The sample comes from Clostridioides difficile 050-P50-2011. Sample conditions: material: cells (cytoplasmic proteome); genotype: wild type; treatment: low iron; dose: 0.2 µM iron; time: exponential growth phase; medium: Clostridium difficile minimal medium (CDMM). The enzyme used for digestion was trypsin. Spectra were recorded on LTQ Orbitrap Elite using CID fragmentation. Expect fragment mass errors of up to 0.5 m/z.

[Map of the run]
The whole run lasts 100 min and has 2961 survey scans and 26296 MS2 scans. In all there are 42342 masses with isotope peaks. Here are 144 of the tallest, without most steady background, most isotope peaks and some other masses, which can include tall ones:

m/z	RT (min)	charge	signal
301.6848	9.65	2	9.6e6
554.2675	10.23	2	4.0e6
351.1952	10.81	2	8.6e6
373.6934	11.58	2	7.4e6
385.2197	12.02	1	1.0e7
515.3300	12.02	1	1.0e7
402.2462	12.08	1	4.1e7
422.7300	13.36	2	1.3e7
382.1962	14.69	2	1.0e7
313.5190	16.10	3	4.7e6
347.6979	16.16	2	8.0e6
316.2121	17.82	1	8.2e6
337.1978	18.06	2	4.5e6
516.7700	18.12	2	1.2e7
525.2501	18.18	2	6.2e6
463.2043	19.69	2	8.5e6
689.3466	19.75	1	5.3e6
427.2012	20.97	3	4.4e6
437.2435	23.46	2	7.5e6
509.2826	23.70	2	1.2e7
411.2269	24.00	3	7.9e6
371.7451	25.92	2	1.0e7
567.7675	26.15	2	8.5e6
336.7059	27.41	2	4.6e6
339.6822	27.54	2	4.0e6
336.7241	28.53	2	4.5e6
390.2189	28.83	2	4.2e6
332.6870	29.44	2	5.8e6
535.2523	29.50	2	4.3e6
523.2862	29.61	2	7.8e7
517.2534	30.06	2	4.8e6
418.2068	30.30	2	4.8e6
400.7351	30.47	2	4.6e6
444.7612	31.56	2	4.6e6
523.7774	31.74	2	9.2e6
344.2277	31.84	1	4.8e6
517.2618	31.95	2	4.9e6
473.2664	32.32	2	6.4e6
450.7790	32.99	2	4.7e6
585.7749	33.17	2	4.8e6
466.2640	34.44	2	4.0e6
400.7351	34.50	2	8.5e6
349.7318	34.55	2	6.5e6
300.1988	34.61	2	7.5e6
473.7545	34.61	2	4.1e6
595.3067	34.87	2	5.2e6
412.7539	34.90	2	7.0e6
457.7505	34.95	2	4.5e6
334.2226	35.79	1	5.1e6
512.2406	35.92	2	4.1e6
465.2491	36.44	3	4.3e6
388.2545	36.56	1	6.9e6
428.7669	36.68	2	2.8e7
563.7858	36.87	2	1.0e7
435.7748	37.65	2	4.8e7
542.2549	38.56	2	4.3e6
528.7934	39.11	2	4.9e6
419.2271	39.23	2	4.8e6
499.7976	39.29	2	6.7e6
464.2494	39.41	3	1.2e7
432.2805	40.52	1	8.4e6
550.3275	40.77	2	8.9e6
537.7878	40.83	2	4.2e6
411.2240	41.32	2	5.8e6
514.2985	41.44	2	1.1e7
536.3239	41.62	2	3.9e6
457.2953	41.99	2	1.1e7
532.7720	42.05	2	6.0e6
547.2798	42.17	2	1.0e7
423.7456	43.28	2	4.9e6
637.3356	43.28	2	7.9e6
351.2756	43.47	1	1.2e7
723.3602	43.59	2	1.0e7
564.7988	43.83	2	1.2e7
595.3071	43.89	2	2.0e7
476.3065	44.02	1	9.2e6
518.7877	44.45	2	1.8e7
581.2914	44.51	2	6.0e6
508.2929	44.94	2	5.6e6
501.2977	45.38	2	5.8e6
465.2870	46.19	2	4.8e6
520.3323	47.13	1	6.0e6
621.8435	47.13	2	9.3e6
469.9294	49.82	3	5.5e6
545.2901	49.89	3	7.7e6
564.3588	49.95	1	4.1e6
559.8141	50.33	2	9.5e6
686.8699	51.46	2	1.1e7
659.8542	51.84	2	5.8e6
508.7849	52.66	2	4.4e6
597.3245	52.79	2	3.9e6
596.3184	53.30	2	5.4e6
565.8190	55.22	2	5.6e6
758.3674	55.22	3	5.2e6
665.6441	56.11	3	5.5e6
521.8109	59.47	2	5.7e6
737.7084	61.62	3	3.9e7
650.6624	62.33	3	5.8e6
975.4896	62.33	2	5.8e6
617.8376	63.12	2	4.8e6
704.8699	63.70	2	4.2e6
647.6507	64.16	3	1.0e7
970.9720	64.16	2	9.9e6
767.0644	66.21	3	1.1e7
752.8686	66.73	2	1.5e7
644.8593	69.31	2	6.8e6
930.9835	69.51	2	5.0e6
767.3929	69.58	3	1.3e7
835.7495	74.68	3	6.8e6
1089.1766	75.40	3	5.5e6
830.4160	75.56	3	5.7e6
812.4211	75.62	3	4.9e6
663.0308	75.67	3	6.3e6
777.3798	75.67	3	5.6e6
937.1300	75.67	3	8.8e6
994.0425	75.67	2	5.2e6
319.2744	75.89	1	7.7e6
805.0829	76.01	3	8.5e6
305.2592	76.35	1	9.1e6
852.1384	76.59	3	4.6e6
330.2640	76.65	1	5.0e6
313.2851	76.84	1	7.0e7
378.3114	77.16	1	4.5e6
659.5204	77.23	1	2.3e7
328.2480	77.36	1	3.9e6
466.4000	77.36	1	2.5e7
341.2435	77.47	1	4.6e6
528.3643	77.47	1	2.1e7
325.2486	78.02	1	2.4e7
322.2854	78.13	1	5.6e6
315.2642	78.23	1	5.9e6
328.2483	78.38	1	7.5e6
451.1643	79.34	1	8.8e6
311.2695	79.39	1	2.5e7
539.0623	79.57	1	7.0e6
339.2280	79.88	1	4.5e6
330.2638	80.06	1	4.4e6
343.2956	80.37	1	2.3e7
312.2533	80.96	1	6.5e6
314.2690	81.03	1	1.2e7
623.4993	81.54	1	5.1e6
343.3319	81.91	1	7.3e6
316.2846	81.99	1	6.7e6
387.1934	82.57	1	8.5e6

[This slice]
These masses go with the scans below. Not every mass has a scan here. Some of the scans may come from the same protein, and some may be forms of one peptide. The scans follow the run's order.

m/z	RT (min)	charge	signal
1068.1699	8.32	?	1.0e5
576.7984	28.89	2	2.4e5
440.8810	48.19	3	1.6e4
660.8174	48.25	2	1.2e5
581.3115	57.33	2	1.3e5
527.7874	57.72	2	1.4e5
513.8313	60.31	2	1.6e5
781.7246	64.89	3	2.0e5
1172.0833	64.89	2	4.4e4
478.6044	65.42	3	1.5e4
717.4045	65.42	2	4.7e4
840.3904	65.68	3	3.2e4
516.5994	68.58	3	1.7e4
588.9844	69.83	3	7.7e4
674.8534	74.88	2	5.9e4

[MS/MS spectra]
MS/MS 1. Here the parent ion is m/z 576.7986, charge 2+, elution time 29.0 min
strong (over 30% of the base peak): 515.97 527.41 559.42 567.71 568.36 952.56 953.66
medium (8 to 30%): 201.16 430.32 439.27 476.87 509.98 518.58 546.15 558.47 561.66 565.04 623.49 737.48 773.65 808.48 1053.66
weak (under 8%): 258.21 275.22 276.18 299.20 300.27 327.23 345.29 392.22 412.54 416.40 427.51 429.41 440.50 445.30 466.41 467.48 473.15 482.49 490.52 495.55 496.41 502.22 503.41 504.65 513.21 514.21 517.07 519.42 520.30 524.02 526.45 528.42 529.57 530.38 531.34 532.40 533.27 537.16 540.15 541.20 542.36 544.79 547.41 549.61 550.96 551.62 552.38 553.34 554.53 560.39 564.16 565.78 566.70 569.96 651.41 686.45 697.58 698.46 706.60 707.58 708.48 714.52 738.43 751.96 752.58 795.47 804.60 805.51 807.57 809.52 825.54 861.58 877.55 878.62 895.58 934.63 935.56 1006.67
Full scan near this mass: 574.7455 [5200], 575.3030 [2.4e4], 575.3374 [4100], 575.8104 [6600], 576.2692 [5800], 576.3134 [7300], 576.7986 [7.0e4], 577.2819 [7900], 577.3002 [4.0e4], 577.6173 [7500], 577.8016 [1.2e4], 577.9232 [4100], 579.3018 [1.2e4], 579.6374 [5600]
Assignments:
m/z 276.18: y2 +EK
m/z 439.27: y3 +Y
m/z 552.38: y4 +L
m/z 623.49: y5 +A
m/z 737.48: y6 +N
m/z 808.48: y7 +A
m/z 895.58: y8 +S
m/z 952.56: y9 +G
m/z 476.87: y9++
m/z 1053.66: y10 +T
m/z 527.41: y10++
m/z 201.16: b2 +VT
m/z 345.29: b4 +GS
m/z 530.38: b6 +AN
m/z 714.52: b8 +AL
m/z 327.23: b4-H2O
m/z 567.71: precursor-H2O++
m/z 738.43: y6 13C
m/z 809.52: y7 13C
m/z 953.66: y9 13C
Best hit: VTGSANALYEK
Match probability: 99%
Protein: CoA enzyme activase (hgdC_2, A0AB74QYI3)

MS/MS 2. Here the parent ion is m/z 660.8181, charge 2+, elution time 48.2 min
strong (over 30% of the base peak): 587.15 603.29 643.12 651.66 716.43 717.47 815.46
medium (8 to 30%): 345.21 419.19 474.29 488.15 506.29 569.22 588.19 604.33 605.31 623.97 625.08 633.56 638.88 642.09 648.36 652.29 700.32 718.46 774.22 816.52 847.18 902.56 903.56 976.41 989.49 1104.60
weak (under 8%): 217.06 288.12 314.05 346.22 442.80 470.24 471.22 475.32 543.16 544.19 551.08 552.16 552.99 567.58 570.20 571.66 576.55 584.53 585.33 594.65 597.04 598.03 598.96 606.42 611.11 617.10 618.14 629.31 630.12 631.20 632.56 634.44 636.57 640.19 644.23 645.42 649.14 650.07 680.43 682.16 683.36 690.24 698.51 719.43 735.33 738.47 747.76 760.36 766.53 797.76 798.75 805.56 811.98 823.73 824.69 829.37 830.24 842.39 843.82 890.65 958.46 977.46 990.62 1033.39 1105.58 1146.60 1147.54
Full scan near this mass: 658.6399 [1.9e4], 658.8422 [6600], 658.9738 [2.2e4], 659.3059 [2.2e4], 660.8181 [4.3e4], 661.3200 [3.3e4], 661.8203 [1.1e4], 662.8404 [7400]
Assignments:
m/z 345.21: y3 +GLR
m/z 474.29: y4 +E
m/z 603.29: y5 +E
m/z 716.43: y6 +I
m/z 815.46: y7 +V
m/z 902.56: y8 +S
m/z 989.49: y9 +S
m/z 1104.60: y10 +D
m/z 217.06: b2 +DT
m/z 419.19: b4 +DS
m/z 506.29: b5 +S
m/z 605.31: b6 +V
m/z 976.41: b9 +IEE
m/z 1033.39: b10 +G
m/z 1146.60: b11 +L
m/z 585.33: y5-H2O
m/z 698.51: y6-H2O
m/z 314.05: b3-H2O
m/z 488.15: b5-H2O
m/z 700.32: b7-H2O
m/z 829.37: b8-H2O
m/z 958.46: b9-H2O
m/z 651.66: precursor-H2O++
m/z 475.32: y4 13C
m/z 604.33: y5 13C
m/z 606.42: b6 13C
m/z 717.47: y6 13C
m/z 816.52: y7 13C
m/z 830.24: b8-H2O 13C
m/z 903.56: y8 13C
m/z 977.46: b9 13C
m/z 990.62: y9 13C
m/z 1105.58: y10 13C
m/z 1147.54: b11 13C
Best hit: DTDSSVIEEGLR
Match probability: 99%
Protein: CoA enzyme activase (hgdC_2, A0AB74QYI3)

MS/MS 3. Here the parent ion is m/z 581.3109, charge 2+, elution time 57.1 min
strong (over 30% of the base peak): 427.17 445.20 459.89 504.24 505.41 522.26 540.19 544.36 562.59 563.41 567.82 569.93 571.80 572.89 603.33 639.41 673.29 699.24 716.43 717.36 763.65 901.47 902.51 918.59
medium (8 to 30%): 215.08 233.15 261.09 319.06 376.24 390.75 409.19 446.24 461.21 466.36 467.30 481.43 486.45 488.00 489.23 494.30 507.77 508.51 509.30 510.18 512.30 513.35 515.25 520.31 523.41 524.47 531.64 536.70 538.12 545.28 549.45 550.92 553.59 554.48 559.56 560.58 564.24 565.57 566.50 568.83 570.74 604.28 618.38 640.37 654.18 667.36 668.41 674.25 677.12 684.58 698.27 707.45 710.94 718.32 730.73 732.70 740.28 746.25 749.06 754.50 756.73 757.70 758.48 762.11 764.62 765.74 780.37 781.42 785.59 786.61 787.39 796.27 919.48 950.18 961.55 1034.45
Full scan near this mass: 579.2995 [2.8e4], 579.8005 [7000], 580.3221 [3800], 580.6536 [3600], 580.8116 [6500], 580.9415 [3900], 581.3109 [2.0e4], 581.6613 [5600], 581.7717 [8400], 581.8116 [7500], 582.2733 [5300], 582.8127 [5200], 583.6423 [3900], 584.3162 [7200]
Assignments:
m/z 445.20: y4
m/z 544.36: y5 +V
m/z 673.29: y6 +E
m/z 901.47: y8 +DI
m/z 507.77: y9++ +L
m/z 261.09: b2 +FL
m/z 376.24: b3 +D
m/z 489.23: b4 +I
m/z 618.38: b5 +E
m/z 233.15: a2
m/z 461.21: a4
m/z 446.24: y4 13C
m/z 545.28: y5 13C
m/z 674.25: y6 13C
m/z 902.51: y8 13C
Best hit: FLDIEVPNSK
Match probability: 99%
Protein: DUF4097 domain-containing protein (SAMEA1402366_00632, A0AB74QZR2)

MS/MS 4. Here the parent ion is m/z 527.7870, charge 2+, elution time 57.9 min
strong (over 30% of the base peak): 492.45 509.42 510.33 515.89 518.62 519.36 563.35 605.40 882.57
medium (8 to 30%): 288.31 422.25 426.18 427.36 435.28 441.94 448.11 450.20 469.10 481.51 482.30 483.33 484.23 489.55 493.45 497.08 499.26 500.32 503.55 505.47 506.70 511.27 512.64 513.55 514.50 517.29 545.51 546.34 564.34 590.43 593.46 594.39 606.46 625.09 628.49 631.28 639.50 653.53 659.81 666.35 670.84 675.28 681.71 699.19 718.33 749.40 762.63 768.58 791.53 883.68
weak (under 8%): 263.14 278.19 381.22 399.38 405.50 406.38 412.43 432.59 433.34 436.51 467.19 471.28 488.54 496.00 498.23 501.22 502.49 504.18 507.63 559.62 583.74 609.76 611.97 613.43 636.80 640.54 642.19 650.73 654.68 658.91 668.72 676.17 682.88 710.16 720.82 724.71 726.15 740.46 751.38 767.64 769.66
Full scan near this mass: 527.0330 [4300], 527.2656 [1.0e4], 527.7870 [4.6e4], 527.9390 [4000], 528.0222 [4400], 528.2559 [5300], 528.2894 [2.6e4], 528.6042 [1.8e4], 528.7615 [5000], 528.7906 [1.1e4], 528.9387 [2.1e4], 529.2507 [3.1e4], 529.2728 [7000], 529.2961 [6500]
Assignments:
m/z 288.31: y2 +LR
m/z 435.28: y3 +F
m/z 492.45: y4 +G
m/z 605.40: y5 +I
m/z 768.58: y6 +Y
m/z 882.57: y7 +N
m/z 441.94: y7++
m/z 450.20: b4
m/z 563.35: b5 +I
m/z 546.34: b5-NH3
m/z 749.40: b7-H2O
m/z 518.62: precursor-H2O++
m/z 493.45: y4 13C
m/z 564.34: b5 13C
m/z 606.46: y5 13C
m/z 769.66: y6 13C
m/z 883.68: y7 13C
Best hit: ATNYIGFLR
Match probability: 99%
Protein: CoA enzyme activase (hgdC_2, A0AB74QYI3)

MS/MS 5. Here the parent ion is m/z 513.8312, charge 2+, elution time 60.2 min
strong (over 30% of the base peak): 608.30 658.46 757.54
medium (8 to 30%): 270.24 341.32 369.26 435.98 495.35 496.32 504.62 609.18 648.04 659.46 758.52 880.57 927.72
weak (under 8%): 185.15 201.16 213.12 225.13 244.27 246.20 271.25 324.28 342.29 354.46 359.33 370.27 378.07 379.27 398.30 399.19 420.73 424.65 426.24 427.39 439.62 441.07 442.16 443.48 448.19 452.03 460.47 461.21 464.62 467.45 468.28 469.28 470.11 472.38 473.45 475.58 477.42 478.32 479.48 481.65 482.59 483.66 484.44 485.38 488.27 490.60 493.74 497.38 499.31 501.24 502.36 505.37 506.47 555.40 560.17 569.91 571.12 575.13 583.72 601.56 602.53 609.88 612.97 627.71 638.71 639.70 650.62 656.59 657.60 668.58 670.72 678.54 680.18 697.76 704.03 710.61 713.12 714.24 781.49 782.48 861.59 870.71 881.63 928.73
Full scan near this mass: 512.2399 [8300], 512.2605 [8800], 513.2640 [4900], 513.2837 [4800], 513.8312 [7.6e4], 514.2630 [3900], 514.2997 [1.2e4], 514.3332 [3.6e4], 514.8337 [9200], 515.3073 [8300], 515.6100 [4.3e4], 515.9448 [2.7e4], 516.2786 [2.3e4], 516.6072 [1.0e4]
Assignments:
m/z 246.20: y2 +VK
m/z 359.33: y3 +L
m/z 472.38: y4 +I
m/z 658.46: y6 +GE
m/z 757.54: y7 +V
m/z 870.71: y8 +L
m/z 435.98: y8++
m/z 927.72: y9 +G
m/z 270.24: b3 +VGL
m/z 369.26: b4 +V
m/z 426.24: b5 +G
m/z 555.40: b6 +E
m/z 668.58: b7 +I
m/z 781.49: b8 +L
m/z 880.57: b9 +V
m/z 341.32: a4 or y3-H2O
m/z 370.27: b4 13C
m/z 473.45: y4 13C
m/z 659.46: y6 13C
m/z 758.52: y7 13C
m/z 782.48: b8 13C
m/z 881.63: b9 13C
m/z 928.73: y9 13C
Best hit: VGLVGEILVK
Match probability: 99%
Protein: CoA enzyme activase (hgdC_2, A0AB74QYI3)

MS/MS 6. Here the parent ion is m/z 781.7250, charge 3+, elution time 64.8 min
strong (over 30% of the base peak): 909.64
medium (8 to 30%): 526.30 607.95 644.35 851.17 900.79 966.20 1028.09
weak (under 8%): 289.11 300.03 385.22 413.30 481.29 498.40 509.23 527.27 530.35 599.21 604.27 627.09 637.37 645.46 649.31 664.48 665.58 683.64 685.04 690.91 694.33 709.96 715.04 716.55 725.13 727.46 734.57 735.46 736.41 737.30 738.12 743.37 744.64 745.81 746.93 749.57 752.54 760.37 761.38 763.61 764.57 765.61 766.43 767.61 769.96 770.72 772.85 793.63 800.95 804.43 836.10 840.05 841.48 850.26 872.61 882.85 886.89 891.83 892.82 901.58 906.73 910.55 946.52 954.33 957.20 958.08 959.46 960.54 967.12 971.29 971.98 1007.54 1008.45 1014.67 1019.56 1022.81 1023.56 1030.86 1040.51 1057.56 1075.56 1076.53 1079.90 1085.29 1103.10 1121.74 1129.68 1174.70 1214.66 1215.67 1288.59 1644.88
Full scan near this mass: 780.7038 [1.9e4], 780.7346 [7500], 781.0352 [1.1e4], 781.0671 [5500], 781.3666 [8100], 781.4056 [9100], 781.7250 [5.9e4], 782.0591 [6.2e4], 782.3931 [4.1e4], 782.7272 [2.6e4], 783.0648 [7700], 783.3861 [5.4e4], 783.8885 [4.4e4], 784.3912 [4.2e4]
Assignments:
m/z 530.35: y4
m/z 644.35: y5 +N
m/z 743.37: y6 +V
m/z 959.46: y8 +SE
m/z 1214.66: y11 +PSA
m/z 607.95: y11++
m/z 746.93: y13++ +YD
m/z 804.43: y14++ +D
m/z 909.64: y16++ +PI
m/z 966.20: y17++ +I
m/z 300.03: b3 +NAN
m/z 413.30: b4 +I
m/z 526.30: b5 +I
m/z 736.41: b7 +PI
m/z 1014.67: b9 +DY
m/z 1129.68: b10 +D
m/z 800.95: b15++
m/z 1028.09: b19++
m/z 509.23: b5-NH3
m/z 841.48: b16-H2O++
m/z 900.79: y16-H2O++ or y16-NH3++
m/z 527.27: b5 13C
m/z 645.46: y5 13C
m/z 960.54: y8 13C
m/z 1215.67: y11 13C
Best hit: NANIIPIDYDPSASEVNQLNR
Match probability: 99%
Protein: CoA enzyme activase (hgdC_2, A0AB74QYI3)

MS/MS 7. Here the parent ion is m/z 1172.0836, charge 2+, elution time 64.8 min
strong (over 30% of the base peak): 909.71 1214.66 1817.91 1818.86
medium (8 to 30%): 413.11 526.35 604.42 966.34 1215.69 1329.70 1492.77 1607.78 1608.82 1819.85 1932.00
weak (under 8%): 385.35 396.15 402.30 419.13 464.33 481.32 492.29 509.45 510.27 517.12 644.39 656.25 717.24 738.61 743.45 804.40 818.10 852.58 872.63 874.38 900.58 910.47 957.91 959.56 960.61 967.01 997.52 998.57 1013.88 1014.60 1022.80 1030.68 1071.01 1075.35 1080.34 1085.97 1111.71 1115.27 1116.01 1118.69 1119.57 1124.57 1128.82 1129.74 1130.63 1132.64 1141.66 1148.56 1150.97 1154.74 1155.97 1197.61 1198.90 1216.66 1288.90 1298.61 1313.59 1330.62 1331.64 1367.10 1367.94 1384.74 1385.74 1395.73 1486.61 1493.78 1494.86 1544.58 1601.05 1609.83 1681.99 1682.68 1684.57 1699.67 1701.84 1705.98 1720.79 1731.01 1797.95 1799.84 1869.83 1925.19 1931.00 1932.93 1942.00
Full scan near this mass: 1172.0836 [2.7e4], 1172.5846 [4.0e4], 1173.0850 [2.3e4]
The same neutral mass as scan 6, in a different charge state and at about the same time. Shared peaks include scan 6's b5, b10, y5, y6, y8, y11, y16++ and y17++.
Assignments:
m/z 402.30: y3 +LNR
m/z 644.39: y5 +NQ
m/z 743.45: y6 +V
m/z 872.63: y7 +E
m/z 959.56: y8 +S
m/z 1030.68: y9 +A
m/z 1214.66: y11 +PS
m/z 1329.70: y12 +D
m/z 1492.77: y13 +Y
m/z 1607.78: y14 +D
m/z 1720.79: y15 +I
m/z 1817.91: y16 +P
m/z 909.71: y16++
m/z 1931.00: y17 +I
m/z 966.34: y17++
m/z 1022.80: y18++ +I
m/z 1115.27: y20++ +AN
m/z 413.11: b4
m/z 526.35: b5 +I
m/z 1129.74: b10
m/z 1384.74: b13 +PSA
m/z 1942.00: b18
m/z 1197.61: y11-NH3
m/z 1799.84: y16-H2O
m/z 396.15: b4-NH3
m/z 509.45: b5-NH3
m/z 997.52: b9-NH3
m/z 1111.71: b10-H2O
m/z 1681.99: b16-H2O
m/z 510.27: b5-NH3 13C
m/z 960.61: y8 13C
m/z 998.57: b9-NH3 13C
m/z 1215.69: y11 13C
m/z 1330.62: y12 13C
m/z 1493.78: y13 13C
m/z 1608.82: y14 13C
m/z 1818.86: y16 13C
Best hit: NANIIPIDYDPSASEVNQLNR
Match probability: 99%
Protein: CoA enzyme activase (hgdC_2, A0AB74QYI3)

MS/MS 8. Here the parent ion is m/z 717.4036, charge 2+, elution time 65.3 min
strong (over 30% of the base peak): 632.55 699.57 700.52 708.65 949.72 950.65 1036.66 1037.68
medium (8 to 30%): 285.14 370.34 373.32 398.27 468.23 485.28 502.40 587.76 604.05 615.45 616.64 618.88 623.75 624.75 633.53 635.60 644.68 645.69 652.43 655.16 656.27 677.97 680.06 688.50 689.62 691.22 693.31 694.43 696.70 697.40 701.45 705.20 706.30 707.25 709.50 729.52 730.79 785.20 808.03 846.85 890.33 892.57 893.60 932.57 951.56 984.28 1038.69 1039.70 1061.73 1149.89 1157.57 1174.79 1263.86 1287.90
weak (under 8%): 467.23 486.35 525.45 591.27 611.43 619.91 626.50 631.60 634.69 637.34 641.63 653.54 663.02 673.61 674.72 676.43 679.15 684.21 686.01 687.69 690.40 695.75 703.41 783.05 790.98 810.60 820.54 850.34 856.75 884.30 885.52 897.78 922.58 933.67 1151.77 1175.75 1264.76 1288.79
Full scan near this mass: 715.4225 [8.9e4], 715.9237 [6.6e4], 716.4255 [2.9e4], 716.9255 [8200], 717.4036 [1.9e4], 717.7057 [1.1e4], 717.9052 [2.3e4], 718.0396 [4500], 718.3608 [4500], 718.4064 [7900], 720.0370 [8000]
Assignments:
m/z 373.32: y3 +ILK
m/z 502.40: y4 +E
m/z 615.45: y5 +I
m/z 729.52: y6 +N
m/z 892.57: y7 +Y
m/z 949.72: y8 +G
m/z 1036.66: y9 +S
m/z 1149.89: y10 +L
m/z 1263.86: y11 +N
m/z 632.55: y11++
m/z 285.14: b3 +AVN
m/z 398.27: b4 +L
m/z 485.28: b5 +S
m/z 932.57: b9
m/z 1061.73: b10 +E
m/z 1174.79: b11 +I
m/z 1287.90: b12 +L
m/z 467.23: b5-H2O
m/z 468.23: b5-NH3
m/z 525.45: b6-NH3
m/z 1157.57: b11-NH3
m/z 370.34: a4
m/z 708.65: precursor-H2O++
m/z 486.35: b5 13C
m/z 893.60: y7 13C
m/z 933.67: b9 13C
m/z 950.65: y8 13C
m/z 1037.68: y9 13C
m/z 1175.75: b11 13C
m/z 1264.76: y11 13C
m/z 1288.79: b12 13C
Best hit: AVNLSGYNIEILK
Match probability: 99%
Protein: CoA enzyme activase (hgdC_2, A0AB74QYI3)

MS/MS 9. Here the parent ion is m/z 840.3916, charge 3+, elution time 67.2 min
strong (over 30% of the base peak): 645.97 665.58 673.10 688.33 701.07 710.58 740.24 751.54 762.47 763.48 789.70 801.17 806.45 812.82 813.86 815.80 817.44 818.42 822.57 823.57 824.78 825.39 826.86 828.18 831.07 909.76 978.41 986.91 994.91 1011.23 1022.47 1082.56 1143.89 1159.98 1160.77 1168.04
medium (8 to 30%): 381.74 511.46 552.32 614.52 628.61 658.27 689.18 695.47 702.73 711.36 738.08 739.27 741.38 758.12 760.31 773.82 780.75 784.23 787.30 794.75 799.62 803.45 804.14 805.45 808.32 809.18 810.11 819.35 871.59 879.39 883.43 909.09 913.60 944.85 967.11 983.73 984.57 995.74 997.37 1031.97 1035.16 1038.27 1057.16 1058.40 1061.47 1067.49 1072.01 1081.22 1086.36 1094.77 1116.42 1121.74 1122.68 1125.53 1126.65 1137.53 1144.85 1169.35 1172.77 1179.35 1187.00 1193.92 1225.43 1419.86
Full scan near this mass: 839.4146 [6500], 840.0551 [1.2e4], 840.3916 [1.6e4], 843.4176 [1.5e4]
Assignments: no assignments
Best hit: unidentified

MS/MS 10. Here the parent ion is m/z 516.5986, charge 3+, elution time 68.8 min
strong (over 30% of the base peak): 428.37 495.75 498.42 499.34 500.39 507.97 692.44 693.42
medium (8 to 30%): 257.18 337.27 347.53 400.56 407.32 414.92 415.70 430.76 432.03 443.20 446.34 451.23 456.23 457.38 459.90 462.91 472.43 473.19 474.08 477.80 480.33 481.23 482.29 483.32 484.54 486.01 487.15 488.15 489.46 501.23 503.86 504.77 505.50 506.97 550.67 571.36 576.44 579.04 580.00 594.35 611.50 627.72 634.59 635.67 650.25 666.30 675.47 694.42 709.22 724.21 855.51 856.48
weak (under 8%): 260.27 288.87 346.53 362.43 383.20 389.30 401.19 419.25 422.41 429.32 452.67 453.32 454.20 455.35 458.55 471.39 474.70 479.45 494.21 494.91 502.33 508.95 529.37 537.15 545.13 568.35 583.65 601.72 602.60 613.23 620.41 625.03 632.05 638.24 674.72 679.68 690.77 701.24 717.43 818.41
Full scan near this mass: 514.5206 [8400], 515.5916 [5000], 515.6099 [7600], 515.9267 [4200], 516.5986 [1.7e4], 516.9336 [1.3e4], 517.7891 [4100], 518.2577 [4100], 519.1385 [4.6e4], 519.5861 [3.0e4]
Assignments:
m/z 407.32: y3 +LM(+15.99)K
m/z 692.44: y6 +GDL
m/z 855.51: y7 +Y
m/z 428.37: y7++
m/z 477.80: y8++ +V
m/z 594.35: b5
m/z 693.42: b6 +V
m/z 389.30: y3-H2O
m/z 694.42: b6 13C
Best hit: LFM(+15.99)SVVYGDLLM(+15.99)K
Match probability: 99%
Protein: CoA enzyme activase (hgdC_2, A0AB74QYI3)

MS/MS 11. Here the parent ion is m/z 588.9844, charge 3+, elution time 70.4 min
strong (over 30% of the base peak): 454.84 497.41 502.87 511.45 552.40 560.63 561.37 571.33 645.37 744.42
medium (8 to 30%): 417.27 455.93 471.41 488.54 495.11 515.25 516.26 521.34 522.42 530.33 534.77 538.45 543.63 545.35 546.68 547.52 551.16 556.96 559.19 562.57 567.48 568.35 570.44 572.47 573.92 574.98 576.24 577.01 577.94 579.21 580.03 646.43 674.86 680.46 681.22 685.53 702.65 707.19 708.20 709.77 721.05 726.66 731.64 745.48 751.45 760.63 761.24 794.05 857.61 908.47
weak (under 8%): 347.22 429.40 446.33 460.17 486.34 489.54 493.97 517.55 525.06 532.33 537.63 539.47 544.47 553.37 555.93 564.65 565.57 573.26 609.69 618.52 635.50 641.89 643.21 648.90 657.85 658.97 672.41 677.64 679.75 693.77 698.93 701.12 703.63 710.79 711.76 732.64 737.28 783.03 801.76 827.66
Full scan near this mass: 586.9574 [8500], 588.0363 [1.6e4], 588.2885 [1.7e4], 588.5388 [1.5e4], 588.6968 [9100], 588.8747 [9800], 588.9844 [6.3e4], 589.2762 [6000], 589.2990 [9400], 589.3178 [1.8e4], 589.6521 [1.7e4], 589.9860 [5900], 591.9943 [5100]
Assignments:
m/z 417.27: y3 +LER
m/z 530.33: y4 +I
m/z 645.37: y5 +D
m/z 744.42: y6 +V
m/z 857.61: y7 +L
m/z 429.40: y7++
m/z 486.34: y8++ +N
m/z 543.63: y9++ +N
m/z 680.46: b6
m/z 908.47: b8 +NN
m/z 454.84: b8++
m/z 511.45: b9++ +L
m/z 560.63: b10++ +V
m/z 674.86: b12++ +DI
m/z 731.64: b13++ +L
m/z 646.43: y5 13C
m/z 745.48: y6 13C
Best hit: FHPIANNNLVDILER
Match probability: 99%
Protein: CoA enzyme activase (hgdC_2, A0AB74QYI3)

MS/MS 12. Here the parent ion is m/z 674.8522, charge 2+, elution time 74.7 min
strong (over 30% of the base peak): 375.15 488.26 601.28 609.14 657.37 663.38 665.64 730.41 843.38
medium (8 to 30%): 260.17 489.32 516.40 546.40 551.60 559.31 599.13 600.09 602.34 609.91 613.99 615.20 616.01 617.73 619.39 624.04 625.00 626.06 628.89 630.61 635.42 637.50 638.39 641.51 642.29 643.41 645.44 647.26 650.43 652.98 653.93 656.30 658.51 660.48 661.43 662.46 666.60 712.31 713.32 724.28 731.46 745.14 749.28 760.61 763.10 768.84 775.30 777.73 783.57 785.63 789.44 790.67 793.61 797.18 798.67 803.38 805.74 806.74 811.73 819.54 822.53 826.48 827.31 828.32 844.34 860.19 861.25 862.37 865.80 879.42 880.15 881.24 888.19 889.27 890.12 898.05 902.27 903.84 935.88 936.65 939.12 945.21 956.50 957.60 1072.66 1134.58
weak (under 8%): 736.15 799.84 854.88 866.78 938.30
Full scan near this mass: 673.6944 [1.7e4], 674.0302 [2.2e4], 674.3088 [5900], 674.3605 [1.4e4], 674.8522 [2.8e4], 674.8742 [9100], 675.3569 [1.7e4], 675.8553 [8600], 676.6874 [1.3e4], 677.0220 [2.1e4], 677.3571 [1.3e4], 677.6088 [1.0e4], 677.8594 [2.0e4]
Assignments:
m/z 260.17: y2 +IK
m/z 375.15: y3 +D
m/z 488.26: y4 +L
m/z 601.28: y5 +I
m/z 730.41: y6 +E
m/z 843.38: y7 +L
m/z 861.25: b7
m/z 713.32: y6-NH3
m/z 826.48: y7-NH3
m/z 665.64: precursor-H2O++
m/z 489.32: y4 13C
m/z 602.34: y5 13C
m/z 731.46: y6 13C
m/z 862.37: b7 13C
Best hit: EFDNLEILDIK
Match probability: 99%
Protein: CoA enzyme activase (hgdC_2, A0AB74QYI3)

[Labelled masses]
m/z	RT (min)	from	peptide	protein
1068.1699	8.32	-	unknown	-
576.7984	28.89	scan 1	VTGSANALYEK	CoA enzyme activase (A0AB74QYI3)
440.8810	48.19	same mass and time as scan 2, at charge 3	DTDSSVIEEGLR	CoA enzyme activase (A0AB74QYI3)
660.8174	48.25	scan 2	DTDSSVIEEGLR	CoA enzyme activase (A0AB74QYI3)
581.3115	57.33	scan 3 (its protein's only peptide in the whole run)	FLDIEVPNSK	DUF4097 domain-containing protein (A0AB74QZR2) (rests on one peptide)
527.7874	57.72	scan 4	ATNYIGFLR	CoA enzyme activase (A0AB74QYI3)
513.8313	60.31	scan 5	VGLVGEILVK	CoA enzyme activase (A0AB74QYI3)
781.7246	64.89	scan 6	NANIIPIDYDPSASEVNQLNR	CoA enzyme activase (A0AB74QYI3)
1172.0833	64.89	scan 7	NANIIPIDYDPSASEVNQLNR	CoA enzyme activase (A0AB74QYI3)
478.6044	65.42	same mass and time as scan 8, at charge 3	AVNLSGYNIEILK	CoA enzyme activase (A0AB74QYI3)
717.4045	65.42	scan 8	AVNLSGYNIEILK	CoA enzyme activase (A0AB74QYI3)
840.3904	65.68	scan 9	unknown	-
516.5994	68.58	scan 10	LFM(+15.99)SVVYGDLLM(+15.99)K	CoA enzyme activase (A0AB74QYI3)
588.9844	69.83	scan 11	FHPIANNNLVDILER	CoA enzyme activase (A0AB74QYI3)
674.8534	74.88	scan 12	EFDNLEILDIK	CoA enzyme activase (A0AB74QYI3)

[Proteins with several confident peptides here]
- Scans 1, 2, 4, 5, 6, 7, 8, 10, 11 and 12: 9 peptides of CoA enzyme activase (hgdC_2, A0AB74QYI3). These scans cover residues 1039-1063, 1107-1115, 1153-1165, 1176-1186, 1213-1223, 1227-1251 and 1385-1405 of its 1417 residues.